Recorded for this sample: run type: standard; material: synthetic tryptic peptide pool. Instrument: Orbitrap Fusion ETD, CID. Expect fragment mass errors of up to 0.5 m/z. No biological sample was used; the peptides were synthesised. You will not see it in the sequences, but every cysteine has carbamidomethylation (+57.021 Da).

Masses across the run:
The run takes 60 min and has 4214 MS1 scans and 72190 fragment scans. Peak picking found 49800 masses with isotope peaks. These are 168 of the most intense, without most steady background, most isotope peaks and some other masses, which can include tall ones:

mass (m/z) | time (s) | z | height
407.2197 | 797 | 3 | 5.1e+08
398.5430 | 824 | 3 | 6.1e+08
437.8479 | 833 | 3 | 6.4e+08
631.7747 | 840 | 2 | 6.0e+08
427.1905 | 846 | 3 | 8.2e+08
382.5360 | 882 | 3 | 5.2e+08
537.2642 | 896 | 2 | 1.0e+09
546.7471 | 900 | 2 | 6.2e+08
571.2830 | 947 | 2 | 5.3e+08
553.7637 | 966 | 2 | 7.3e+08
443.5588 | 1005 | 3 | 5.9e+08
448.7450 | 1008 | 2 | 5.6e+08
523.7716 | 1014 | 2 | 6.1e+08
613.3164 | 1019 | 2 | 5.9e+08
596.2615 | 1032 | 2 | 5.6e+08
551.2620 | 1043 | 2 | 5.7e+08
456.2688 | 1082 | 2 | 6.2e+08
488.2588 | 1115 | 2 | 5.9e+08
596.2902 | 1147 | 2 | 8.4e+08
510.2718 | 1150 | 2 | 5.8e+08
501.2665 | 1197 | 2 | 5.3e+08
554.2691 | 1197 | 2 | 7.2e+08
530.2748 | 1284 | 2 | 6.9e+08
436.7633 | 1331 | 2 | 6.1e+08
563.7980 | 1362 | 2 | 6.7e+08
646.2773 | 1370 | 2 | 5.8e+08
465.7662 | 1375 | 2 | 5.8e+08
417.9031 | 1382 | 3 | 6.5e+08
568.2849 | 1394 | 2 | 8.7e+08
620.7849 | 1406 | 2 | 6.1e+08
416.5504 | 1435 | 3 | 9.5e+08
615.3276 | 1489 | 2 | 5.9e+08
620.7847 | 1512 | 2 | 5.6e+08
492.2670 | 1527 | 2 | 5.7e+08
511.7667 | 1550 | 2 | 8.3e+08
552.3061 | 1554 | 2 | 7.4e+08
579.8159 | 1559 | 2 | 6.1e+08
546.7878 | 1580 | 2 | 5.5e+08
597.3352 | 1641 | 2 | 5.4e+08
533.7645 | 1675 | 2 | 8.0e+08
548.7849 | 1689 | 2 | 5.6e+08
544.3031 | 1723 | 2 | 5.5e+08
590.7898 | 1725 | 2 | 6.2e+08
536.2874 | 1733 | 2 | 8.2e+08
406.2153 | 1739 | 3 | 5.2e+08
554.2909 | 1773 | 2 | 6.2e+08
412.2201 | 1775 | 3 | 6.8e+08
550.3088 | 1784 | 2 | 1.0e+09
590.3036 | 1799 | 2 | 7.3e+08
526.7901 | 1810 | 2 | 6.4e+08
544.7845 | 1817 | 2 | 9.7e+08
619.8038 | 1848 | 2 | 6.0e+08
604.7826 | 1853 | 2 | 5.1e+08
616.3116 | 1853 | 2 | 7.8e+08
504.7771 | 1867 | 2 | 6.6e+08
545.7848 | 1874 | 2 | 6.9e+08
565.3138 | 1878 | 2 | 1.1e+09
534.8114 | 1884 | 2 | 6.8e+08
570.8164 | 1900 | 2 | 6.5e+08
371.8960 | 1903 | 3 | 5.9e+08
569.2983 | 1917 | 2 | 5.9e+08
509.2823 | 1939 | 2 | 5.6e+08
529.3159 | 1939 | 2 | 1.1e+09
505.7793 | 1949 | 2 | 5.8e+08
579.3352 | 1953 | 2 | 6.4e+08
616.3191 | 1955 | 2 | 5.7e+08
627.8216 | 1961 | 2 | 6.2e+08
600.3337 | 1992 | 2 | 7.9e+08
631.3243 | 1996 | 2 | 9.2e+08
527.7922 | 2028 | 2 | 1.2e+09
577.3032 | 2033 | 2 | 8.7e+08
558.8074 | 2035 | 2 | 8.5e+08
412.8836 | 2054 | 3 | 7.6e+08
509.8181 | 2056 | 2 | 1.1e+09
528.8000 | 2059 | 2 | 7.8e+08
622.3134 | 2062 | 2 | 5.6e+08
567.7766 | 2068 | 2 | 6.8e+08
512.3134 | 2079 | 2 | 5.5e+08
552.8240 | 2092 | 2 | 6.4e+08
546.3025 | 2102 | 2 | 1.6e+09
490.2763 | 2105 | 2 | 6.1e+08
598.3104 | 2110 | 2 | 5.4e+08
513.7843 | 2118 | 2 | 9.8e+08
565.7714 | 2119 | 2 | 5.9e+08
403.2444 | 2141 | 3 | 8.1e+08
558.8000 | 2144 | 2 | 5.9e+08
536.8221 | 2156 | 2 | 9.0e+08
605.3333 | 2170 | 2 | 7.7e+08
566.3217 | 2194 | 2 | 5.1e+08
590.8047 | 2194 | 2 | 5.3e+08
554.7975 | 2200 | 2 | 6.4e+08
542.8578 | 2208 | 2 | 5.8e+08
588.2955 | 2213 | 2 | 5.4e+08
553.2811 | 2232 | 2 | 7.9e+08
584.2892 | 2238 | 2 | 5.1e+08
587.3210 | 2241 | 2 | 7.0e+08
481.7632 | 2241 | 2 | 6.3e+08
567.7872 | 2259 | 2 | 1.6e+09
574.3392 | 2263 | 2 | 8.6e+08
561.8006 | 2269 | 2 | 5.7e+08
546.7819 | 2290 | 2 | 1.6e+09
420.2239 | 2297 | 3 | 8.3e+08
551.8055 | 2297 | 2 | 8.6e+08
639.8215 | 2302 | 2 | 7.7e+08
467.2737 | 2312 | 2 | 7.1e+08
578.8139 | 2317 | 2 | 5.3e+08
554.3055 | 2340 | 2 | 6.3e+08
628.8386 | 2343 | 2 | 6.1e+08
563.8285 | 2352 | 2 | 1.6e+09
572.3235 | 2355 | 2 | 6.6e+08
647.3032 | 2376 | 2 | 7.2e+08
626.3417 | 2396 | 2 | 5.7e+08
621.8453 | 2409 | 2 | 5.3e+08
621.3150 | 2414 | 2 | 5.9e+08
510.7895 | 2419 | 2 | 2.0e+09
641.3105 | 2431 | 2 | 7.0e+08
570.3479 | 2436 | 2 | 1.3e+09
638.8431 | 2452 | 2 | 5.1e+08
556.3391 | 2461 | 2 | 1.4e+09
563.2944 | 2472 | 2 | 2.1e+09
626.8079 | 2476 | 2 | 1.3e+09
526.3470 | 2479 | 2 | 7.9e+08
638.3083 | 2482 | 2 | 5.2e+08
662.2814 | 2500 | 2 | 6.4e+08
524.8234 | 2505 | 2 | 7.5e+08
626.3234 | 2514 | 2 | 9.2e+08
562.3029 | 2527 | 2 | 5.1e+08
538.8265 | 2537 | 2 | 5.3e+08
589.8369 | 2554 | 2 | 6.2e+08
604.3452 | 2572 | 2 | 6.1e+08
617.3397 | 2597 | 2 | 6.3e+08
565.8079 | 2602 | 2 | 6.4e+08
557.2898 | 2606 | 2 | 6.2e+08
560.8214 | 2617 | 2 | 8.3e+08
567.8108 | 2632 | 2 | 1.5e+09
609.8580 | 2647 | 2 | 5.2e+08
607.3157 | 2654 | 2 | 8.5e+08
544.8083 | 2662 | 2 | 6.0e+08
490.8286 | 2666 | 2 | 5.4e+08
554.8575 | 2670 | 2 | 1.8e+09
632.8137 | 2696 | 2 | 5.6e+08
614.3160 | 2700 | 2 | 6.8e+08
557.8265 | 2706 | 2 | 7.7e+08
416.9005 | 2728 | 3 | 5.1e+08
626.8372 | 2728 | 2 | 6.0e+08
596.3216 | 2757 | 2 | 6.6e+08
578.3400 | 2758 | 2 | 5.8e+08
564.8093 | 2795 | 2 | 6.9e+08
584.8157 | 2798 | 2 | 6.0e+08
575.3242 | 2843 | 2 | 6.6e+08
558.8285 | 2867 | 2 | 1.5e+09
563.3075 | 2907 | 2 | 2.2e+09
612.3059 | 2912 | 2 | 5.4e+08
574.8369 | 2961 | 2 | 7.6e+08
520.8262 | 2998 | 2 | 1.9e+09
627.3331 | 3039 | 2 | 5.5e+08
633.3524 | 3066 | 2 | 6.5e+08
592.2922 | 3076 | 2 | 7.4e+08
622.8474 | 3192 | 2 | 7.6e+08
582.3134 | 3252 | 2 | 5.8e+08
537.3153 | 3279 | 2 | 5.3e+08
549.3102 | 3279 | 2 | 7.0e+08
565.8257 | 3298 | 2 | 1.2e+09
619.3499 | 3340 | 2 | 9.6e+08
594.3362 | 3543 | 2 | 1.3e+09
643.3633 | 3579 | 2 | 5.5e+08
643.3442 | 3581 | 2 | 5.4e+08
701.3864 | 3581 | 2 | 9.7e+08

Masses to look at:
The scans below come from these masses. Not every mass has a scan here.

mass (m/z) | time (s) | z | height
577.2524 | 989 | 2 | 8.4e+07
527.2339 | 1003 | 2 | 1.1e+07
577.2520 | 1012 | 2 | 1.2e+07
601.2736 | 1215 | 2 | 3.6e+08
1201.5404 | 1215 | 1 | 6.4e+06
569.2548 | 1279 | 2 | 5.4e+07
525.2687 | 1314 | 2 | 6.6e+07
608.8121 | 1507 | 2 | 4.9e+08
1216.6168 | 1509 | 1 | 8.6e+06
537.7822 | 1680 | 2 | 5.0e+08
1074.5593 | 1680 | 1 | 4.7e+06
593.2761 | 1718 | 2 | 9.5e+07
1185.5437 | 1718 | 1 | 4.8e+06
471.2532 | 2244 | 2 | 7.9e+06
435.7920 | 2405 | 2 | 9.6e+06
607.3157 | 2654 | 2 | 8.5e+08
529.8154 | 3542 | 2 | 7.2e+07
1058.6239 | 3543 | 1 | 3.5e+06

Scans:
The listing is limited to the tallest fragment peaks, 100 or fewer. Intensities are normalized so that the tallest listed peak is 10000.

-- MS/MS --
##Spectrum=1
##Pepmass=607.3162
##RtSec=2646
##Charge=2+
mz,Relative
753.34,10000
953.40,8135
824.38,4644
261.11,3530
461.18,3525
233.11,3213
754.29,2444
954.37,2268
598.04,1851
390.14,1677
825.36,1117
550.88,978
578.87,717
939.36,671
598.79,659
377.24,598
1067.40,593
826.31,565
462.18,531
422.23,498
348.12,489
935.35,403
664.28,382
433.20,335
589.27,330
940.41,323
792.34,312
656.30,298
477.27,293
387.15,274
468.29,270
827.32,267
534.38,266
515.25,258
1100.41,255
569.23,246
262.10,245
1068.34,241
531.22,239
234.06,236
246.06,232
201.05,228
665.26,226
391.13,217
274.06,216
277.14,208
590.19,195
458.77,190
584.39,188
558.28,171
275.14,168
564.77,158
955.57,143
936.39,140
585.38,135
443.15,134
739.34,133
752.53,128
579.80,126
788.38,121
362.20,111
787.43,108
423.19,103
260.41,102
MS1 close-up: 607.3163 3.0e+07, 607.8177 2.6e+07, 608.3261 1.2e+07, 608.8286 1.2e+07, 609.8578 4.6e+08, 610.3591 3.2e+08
Proposed peptide: LFEAPSFFQK, confident
Annotation: y6 753.34; y8 953.40; y7 824.38; b2 261.11; b4 461.18; a2 233.11; y6+i 754.29; y8+i 954.37; parent-H2O²⁺ 598.04; b3 390.14; y7+i 825.36; y9²⁺ 550.88; b8 939.36; y6²⁺ 377.24; b9 1067.40; b4+i 462.18; y3 422.23; y8-H2O 935.35; a4 433.20; b8+i 940.41; b7 792.34; y5 656.30; y8²⁺ 477.27; y9 1100.41; y4 569.23; b9+i 1068.34; b3+i 391.13; b5 558.28; b4-H2O 443.15; a3 362.20; y3+i 423.19

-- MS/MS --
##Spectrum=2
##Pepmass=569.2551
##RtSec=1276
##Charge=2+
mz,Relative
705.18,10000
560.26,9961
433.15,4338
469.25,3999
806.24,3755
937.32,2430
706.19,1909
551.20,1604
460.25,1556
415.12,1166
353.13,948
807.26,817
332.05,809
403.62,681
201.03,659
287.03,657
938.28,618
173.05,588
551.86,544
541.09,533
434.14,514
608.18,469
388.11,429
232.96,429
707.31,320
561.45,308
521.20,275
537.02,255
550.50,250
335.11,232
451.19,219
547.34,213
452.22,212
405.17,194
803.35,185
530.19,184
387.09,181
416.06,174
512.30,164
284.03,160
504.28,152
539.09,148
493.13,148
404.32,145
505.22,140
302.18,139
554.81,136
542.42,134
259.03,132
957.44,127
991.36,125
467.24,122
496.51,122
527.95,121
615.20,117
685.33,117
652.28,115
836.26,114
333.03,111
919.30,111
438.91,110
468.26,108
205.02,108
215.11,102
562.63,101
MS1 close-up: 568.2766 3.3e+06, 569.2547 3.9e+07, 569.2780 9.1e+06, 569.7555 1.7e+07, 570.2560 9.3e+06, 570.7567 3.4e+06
Proposed peptide: SLMTPSGECR, confident
Annotation: y6 705.18; parent-H2O²⁺ 560.26; b4 433.15; y8²⁺ 469.25; y7 806.24; y8 937.32; y6+i 706.19; y8-H2O²⁺ 460.25; b4-H2O 415.12; y6²⁺ 353.13; y7+i 807.26; b3 332.05; y7²⁺ 403.62; b2 201.03; y8+i 938.28; a2 173.05; b4+i 434.14; y5 608.18; y4 521.20; y2 335.11; b4-H2O+i 416.06

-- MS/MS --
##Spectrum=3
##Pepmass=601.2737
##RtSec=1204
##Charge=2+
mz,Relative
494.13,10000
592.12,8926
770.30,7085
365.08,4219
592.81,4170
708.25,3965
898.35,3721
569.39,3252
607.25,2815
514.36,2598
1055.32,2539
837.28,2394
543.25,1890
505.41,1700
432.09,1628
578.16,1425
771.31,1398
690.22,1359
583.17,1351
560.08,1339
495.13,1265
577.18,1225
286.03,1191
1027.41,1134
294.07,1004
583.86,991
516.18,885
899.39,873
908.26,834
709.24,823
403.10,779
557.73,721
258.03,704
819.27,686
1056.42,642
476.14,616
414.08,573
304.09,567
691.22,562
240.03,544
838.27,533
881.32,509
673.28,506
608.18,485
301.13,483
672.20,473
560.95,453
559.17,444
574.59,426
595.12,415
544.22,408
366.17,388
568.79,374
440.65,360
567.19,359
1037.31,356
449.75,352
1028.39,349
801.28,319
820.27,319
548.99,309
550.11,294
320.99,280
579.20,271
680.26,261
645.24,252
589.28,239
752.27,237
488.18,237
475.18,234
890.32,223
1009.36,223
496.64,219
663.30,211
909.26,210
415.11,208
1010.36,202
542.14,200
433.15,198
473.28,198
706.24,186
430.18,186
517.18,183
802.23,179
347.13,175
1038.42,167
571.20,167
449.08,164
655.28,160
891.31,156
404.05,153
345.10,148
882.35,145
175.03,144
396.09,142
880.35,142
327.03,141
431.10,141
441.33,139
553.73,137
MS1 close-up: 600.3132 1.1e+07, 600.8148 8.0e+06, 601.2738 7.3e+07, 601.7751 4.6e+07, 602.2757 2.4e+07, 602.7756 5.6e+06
Proposed peptide: SSEQYLEAM[+15.9949]K, confident
Annotation: y4 494.13; parent-H2O²⁺ 592.12; y6 770.30; y3 365.08; b6 708.25; y7 898.35; y5 607.25; y8²⁺ 514.36; b9 1055.32; b7 837.28; y8-H2O²⁺ 505.41; b4 432.09; b5-NH3 578.16; y6+i 771.31; b6-H2O 690.22; y4+i 495.13; b5-H2O 577.18; b3-H2O 286.03; y8 1027.41; y2 294.07; y7+i 899.39; b8 908.26; b6+i 709.24; y9²⁺ 557.73; b7-H2O 819.27; b9+i 1056.42; y4-H2O 476.14; b4-H2O 414.08; b3 304.09; b7+i 838.27; y7-NH3 881.32; y5+i 608.18; b5 595.12; y3+i 366.17; a5 567.19; b9-H2O 1037.31; y8+i 1028.39; b5-NH3+i 579.20; a6 680.26; y5-H2O 589.28; y6-H2O 752.27; b8-H2O 890.32; y8-H2O 1009.36; b8+i 909.26; b4+i 433.15; y7-NH3+i 882.35

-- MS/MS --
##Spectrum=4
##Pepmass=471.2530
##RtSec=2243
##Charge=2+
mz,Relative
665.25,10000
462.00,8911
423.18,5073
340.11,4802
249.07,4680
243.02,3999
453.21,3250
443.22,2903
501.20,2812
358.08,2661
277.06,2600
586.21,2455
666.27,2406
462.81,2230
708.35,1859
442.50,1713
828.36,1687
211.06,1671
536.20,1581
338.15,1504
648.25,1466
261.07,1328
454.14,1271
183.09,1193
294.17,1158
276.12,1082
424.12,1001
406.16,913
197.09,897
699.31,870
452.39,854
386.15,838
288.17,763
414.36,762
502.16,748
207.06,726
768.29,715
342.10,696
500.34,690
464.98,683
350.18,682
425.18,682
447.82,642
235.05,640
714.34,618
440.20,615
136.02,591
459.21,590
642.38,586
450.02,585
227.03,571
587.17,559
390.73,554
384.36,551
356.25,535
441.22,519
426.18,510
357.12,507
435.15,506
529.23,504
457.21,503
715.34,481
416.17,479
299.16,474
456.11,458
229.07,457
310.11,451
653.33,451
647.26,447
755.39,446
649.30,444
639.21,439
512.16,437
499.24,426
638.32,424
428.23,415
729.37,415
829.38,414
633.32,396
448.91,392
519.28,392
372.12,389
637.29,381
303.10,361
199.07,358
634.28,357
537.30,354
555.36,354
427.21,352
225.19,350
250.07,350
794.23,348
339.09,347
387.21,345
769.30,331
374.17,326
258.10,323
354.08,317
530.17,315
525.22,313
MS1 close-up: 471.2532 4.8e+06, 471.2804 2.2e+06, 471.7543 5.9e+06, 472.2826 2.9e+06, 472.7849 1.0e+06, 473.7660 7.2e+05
Proposed peptide: LYELEFK, probable
Annotation: y5 665.25; parent-H2O²⁺ 462.00; y3 423.18; a2 249.07; b4-H2O 501.20; b2 277.06; y5+i 666.27; y6 828.36; y4 536.20; b5 648.25; y2 294.17; y2-H2O 276.12; y3+i 424.12; b3 406.16; b4-H2O+i 502.16; imm(Y) 136.02; y5-H2O 647.26; b5+i 649.30; y6+i 829.38; y4+i 537.30

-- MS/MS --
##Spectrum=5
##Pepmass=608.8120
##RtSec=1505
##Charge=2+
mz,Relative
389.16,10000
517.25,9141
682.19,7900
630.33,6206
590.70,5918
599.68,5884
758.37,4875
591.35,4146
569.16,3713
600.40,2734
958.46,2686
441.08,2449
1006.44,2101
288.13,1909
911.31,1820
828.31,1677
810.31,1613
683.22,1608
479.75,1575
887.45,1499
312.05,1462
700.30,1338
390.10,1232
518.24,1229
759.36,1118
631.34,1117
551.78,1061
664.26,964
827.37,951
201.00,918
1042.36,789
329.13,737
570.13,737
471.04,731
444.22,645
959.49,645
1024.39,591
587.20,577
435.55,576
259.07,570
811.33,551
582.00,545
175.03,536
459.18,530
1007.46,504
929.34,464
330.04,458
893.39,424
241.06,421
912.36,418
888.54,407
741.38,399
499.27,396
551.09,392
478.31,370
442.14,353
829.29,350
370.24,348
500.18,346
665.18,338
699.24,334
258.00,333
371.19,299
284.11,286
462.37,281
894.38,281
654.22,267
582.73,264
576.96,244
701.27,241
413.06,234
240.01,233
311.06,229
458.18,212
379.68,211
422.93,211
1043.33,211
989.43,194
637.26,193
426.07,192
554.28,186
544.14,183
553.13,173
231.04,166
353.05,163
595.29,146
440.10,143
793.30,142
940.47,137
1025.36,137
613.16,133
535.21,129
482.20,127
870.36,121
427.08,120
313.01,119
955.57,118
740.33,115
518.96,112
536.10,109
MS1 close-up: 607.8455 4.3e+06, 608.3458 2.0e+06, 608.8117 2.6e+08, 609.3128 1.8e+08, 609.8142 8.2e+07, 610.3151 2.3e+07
Proposed peptide: EEAEQLQTLR, confident
Annotation: y3 389.16; y4 517.25; b6-H2O 682.19; y5 630.33; parent-H2O²⁺ 599.68; y6 758.37; b5-H2O 569.16; y8 958.46; b4-H2O 441.08; y2 288.13; b8-H2O 911.31; b7 828.31; b7-H2O 810.31; y8²⁺ 479.75; y7 887.45; b3-H2O 312.05; b6 700.30; y3+i 390.10; y4+i 518.24; y6+i 759.36; y5+i 631.34; b9 1042.36; y7²⁺ 444.22; y8+i 959.49; b9-H2O 1024.39; b5 587.20; b2 259.07; y1 175.03; b4 459.18; b8 929.34; b3 330.04; b2-H2O 241.06; y7+i 888.54; y6-NH3 741.38; y4-H2O 499.27; b4-H2O+i 442.14; b7+i 829.29; b6+i 701.27; y6²⁺ 379.68; b9+i 1043.33

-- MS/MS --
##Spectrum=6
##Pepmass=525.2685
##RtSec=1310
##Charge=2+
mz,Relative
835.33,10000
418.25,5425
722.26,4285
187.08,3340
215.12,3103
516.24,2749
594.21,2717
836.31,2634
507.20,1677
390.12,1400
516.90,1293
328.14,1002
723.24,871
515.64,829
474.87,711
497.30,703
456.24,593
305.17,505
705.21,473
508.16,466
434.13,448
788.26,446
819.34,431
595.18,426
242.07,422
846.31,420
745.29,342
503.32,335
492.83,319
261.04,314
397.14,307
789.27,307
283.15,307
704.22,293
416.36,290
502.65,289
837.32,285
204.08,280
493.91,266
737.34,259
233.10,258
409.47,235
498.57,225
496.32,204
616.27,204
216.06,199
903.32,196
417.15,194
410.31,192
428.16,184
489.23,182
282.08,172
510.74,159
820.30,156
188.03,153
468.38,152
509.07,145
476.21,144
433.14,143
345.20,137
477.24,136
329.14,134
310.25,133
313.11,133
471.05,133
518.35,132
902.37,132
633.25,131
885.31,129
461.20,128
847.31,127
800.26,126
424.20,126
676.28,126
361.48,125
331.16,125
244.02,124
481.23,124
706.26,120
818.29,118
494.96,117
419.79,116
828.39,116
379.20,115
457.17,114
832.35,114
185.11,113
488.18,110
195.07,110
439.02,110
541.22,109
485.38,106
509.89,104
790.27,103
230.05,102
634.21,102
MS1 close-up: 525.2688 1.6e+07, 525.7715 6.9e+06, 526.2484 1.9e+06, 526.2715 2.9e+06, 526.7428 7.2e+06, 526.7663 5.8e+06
Proposed peptide: TLLQCETGK, confident
Annotation: y7 835.33; y7²⁺ 418.25; y6 722.26; a2 187.08; b2 215.12; parent-H2O²⁺ 516.24; y5 594.21; y7+i 836.31; b3 328.14; y6+i 723.24; y8²⁺ 474.87; b4 456.24; y3 305.17; y6-NH3 705.21; y4 434.13; y5+i 595.18; b7 846.31; b6 745.29; y6-H2O 704.22; y2 204.08; b5 616.27; b7+i 847.31; y6-NH3+i 706.26; b4+i 457.17

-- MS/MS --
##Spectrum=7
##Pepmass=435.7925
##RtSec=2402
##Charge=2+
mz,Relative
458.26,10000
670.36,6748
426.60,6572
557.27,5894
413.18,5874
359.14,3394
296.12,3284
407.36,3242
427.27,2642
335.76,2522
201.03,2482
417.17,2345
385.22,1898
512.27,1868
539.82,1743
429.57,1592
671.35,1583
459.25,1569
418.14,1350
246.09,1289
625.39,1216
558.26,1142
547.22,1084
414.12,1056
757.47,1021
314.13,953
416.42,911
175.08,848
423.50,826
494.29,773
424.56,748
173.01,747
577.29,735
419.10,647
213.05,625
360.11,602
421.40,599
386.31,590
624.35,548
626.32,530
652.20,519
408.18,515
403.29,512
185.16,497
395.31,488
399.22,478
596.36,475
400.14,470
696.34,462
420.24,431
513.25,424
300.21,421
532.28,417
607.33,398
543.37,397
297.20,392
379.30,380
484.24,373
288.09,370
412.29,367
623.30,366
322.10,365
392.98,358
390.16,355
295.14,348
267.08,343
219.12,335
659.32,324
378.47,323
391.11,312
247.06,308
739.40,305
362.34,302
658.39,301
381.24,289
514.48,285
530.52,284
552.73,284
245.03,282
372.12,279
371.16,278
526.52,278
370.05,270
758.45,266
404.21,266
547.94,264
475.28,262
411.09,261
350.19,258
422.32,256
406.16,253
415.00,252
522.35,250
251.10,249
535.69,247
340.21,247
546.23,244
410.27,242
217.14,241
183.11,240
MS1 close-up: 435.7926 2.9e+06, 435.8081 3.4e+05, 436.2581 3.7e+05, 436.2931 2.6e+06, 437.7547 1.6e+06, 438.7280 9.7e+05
Proposed peptide: LSLVVIAR, confident
Annotation: y4 458.26; y6 670.36; parent-H2O²⁺ 426.60; y5 557.27; b4 413.18; y3 359.14; b3-H2O 296.12; y6²⁺ 335.76; b2 201.03; a4 385.22; b5 512.27; y6+i 671.35; y4+i 459.25; y2 246.09; b6 625.39; y5+i 558.26; b4+i 414.12; y7 757.47; b3 314.13; y1 175.08; b5-H2O 494.29; a2 173.01; y3+i 360.11; b6+i 626.32; b7 696.34; b5+i 513.25; b6-H2O 607.33; y7-H2O 739.40; y7+i 758.45; b2-H2O 183.11

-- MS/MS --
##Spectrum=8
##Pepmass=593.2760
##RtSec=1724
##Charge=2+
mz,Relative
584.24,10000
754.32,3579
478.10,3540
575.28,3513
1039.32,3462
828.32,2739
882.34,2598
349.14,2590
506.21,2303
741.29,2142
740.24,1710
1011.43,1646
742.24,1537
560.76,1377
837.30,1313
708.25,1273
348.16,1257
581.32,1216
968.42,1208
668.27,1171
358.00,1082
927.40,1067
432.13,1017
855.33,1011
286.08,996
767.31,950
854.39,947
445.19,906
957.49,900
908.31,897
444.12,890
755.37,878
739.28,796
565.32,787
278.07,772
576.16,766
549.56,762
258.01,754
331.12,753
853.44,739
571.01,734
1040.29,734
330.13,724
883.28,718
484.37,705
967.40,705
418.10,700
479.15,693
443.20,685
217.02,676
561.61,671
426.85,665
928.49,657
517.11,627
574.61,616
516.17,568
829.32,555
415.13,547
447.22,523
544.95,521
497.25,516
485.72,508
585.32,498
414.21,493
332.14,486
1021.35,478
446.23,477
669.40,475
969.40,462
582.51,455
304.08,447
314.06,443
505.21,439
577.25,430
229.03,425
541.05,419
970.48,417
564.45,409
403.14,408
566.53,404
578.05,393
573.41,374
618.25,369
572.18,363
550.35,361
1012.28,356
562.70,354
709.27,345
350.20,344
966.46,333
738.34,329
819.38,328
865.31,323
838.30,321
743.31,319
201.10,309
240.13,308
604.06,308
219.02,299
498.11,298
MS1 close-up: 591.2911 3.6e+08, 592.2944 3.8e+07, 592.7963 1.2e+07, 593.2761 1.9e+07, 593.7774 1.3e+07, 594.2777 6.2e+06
Against scan 3, this peptide measures about 16.00 Da lighter. Shared peaks include that scan's b3, b4, b6, b7 and b8. Shifted by that mass: scan 3's b9 to 1039.32, y2 to 278.07, y3 to 349.14, y4 to 478.10, y6 to 754.32.
Proposed peptide: SSEQYLEAMK, confident
Annotation: parent-H2O²⁺ 584.24; y6 754.32; y4 478.10; b9 1039.32; y7 882.34; y3 349.14; y8²⁺ 506.21; y8 1011.43; b7 837.30; b6 708.25; b4 432.13; b3-H2O 286.08; b8 908.31; y6+i 755.37; y2 278.07; y3-H2O 331.12; b9+i 1040.29; y7+i 883.28; y4+i 479.15; b4-NH3 415.13; b9-H2O 1021.35; b3 304.08; y8+i 1012.28; b6+i 709.27; y3+i 350.20; b7-H2O 819.38; y7-NH3 865.31; b7+i 838.30

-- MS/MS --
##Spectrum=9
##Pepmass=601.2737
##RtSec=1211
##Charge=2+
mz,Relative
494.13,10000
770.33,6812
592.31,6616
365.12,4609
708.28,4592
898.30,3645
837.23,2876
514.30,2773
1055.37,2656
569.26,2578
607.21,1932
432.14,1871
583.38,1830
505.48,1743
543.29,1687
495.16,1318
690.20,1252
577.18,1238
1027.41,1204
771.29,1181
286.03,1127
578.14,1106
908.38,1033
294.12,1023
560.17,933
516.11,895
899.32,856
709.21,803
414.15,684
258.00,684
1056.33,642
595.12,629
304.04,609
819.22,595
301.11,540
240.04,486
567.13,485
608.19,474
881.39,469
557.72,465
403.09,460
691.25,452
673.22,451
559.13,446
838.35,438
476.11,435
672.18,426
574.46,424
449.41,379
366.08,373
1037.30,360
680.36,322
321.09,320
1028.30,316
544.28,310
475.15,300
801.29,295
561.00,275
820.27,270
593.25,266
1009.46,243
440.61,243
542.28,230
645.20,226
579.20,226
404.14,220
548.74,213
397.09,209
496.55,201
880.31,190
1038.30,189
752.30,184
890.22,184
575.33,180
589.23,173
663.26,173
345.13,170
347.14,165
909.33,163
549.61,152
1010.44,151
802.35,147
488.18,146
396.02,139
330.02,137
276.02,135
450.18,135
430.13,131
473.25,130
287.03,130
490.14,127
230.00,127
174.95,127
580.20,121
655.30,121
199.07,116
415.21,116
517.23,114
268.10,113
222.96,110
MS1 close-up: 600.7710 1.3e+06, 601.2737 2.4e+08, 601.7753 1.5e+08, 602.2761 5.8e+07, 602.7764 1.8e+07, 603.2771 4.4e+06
Same precursor as scan 3 and at about the same time. Recurring here: scan 3's y3, y4, y5, y6, y7, y8, y8²⁺ and y9²⁺.
Proposed peptide: SSEQYLEAM[+15.9949]K, confident
Annotation: y4 494.13; y6 770.33; parent-H2O²⁺ 592.31; y3 365.12; b6 708.28; y7 898.30; b7 837.23; y8²⁺ 514.30; b9 1055.37; y5 607.21; b4 432.14; y4+i 495.16; b6-H2O 690.20; b5-H2O 577.18; y8 1027.41; y6+i 771.29; b3-H2O 286.03; b8 908.38; y2 294.12; y7+i 899.32; b6+i 709.21; b4-H2O 414.15; b9+i 1056.33; b5 595.12; b3 304.04; b7-H2O 819.22; y5+i 608.19; y7-NH3 881.39; y9²⁺ 557.72; b7+i 838.35; y4-H2O 476.11; y3+i 366.08; b9-H2O 1037.30; y8+i 1028.30; y8-H2O 1009.46; b8+i 909.33; b4-H2O+i 415.21

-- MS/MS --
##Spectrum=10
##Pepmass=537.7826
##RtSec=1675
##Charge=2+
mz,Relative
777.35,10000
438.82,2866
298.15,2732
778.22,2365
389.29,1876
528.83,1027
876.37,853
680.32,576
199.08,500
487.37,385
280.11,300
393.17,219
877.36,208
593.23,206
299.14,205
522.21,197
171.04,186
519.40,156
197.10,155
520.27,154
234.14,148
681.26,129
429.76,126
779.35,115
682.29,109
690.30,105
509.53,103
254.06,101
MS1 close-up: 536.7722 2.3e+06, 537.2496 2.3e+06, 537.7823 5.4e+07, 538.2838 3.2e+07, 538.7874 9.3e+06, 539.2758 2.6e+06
Proposed peptide: TPVPSAEAFR, confident
Annotation: y7 777.35; y8²⁺ 438.82; b3 298.15; y7+i 778.22; y7²⁺ 389.29; parent-H2O²⁺ 528.83; y8 876.37; y6 680.32; b2 199.08; y9²⁺ 487.37; b3-H2O 280.11; y3 393.17; y8+i 877.36; y5 593.23; y4 522.21; a2 171.04; y6+i 681.26

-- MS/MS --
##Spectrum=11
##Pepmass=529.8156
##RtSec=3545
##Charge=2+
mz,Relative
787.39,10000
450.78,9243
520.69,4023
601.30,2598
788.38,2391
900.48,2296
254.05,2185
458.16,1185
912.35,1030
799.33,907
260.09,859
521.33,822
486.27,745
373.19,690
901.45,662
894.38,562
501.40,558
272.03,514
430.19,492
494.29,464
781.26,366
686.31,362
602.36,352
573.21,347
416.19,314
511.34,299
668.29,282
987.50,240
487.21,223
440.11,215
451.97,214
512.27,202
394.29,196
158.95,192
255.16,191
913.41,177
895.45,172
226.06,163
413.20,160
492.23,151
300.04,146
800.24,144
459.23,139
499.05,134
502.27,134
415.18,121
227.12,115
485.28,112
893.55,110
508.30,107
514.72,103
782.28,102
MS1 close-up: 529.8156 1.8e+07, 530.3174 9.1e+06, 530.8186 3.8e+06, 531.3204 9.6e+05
Proposed peptide: ASIWDLLLK, confident
Annotation: y6 787.39; y7²⁺ 450.78; parent-H2O²⁺ 520.69; y5 601.30; y6+i 788.38; y7 900.48; b3-H2O 254.05; b4 458.16; b8 912.35; b7 799.33; y2 260.09; y4 486.27; y3 373.19; y7+i 901.45; b8-H2O 894.38; b3 272.03; a4 430.19; y8²⁺ 494.29; b7-H2O 781.26; b6 686.31; y5+i 602.36; b5 573.21; b6-H2O 668.29; y8 987.50; y4+i 487.21; b4-H2O 440.11; b8+i 913.41; b8-H2O+i 895.45; b7+i 800.24; b4+i 459.23; b7-H2O+i 782.28

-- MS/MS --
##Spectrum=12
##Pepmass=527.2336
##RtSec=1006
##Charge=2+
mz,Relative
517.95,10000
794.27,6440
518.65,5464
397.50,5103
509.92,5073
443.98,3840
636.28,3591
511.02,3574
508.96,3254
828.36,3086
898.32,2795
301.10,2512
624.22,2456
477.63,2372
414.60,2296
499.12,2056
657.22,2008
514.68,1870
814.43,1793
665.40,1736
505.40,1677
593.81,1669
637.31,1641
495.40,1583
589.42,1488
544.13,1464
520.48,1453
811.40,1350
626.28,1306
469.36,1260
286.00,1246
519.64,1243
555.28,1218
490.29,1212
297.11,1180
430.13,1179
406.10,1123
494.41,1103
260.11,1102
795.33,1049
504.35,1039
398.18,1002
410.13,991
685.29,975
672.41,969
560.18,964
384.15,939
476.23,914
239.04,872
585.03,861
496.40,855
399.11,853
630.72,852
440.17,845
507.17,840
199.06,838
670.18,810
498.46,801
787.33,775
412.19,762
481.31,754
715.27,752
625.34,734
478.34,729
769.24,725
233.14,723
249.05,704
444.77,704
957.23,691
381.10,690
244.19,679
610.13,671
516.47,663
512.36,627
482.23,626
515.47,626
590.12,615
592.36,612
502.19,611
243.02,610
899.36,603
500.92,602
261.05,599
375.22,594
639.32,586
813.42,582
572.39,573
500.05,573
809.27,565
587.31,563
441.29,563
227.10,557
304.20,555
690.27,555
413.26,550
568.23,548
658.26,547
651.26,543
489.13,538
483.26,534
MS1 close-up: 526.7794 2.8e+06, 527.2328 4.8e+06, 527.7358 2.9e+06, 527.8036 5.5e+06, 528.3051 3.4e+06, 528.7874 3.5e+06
Proposed peptide: VCHLCVEH, confident
Annotation: parent-H2O²⁺ 517.95; y6 794.27; y6²⁺ 397.50; b7 898.32; y7²⁺ 477.63; y5 657.22; y4 544.13; b2 260.11; y6+i 795.33; y3 384.15; b5 670.18; b6 769.24; b7+i 899.36; y5-H2O 639.32; y5+i 658.26

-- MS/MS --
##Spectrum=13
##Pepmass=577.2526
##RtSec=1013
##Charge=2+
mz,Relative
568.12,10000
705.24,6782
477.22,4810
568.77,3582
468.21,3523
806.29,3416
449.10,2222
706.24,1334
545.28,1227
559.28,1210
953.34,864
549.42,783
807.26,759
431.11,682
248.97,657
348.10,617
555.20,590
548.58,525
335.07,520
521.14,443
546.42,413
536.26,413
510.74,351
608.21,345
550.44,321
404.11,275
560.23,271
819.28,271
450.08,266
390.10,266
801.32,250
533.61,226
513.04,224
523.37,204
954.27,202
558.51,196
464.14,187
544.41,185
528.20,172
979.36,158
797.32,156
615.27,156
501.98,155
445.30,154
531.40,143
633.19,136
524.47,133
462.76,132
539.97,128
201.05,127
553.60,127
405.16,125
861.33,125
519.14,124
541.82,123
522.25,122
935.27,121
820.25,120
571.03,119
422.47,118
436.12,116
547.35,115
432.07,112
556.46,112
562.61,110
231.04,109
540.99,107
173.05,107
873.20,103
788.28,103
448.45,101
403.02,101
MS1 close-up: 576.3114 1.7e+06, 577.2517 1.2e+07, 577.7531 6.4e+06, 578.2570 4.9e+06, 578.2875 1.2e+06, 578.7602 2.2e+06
Against scan 2, this peptide measures about 16.00 Da heavier. Recurring here: scan 2's y2, y4, y5, y6 and y7. Shifted by that mass, divided by the ion's charge: scan 2's b3 to 348.10, b4 to 449.10, y8 to 953.34, y8²⁺ to 477.22.
Proposed peptide: SLM[+15.9949]TPSGECR, confident
Annotation: parent-H2O²⁺ 568.12; y6 705.24; y8²⁺ 477.22; y8-H2O²⁺ 468.21; y7 806.29; b4 449.10; y6+i 706.24; y8 953.34; y7+i 807.26; b4-H2O 431.11; b3 348.10; y2 335.07; y4 521.14; y5 608.21; b8 819.28; b4+i 450.08; b8-H2O 801.32; y9²⁺ 533.61; y8+i 954.27; y4+i 522.25; b8+i 820.25; b4-H2O+i 432.07

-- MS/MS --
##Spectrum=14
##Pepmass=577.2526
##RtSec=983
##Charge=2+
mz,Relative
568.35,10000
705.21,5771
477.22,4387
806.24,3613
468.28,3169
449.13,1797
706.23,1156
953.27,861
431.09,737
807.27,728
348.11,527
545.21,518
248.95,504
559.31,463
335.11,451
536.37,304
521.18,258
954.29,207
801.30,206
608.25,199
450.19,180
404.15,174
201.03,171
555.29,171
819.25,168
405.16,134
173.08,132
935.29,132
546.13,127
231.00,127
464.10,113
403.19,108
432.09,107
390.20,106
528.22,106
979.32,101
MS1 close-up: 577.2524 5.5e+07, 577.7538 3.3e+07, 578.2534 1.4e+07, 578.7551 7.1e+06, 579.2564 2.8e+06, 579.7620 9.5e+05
The same precursor as scan 13 and at about the same time. The peaks in common include that scan's b4, b8, y2, y4, y6, y7, y8 and y8²⁺.
Proposed peptide: SLM[+15.9949]TPSGECR, confident
Annotation: parent-H2O²⁺ 568.35; y6 705.21; y8²⁺ 477.22; y7 806.24; y8-H2O²⁺ 468.28; b4 449.13; y6+i 706.23; y8 953.27; b4-H2O 431.09; y7+i 807.27; b3 348.11; y2 335.11; y4 521.18; y8+i 954.29; b8-H2O 801.30; b4+i 450.19; b8 819.25; a2 173.08; y3 464.10; b4-H2O+i 432.09; b5-H2O 528.22; b9 979.32

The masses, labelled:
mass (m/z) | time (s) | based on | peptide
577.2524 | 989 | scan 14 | SLM[+15.9949]TPSGECR
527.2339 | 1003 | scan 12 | VCHLCVEH
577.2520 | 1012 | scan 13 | SLM[+15.9949]TPSGECR
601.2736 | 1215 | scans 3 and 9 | SSEQYLEAM[+15.9949]K
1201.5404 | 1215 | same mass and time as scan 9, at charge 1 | SSEQYLEAM[+15.9949]K
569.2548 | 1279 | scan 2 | SLMTPSGECR
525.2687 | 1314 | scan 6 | TLLQCETGK
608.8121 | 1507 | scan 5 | EEAEQLQTLR
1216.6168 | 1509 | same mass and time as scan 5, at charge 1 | EEAEQLQTLR
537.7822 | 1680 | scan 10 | TPVPSAEAFR
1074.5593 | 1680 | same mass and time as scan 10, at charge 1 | TPVPSAEAFR
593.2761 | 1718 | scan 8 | SSEQYLEAMK
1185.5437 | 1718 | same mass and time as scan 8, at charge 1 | SSEQYLEAMK
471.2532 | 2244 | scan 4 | LYELEFK
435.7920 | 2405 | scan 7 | LSLVVIAR
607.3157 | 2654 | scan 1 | LFEAPSFFQK
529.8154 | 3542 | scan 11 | ASIWDLLLK
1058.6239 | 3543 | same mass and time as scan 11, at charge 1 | ASIWDLLLK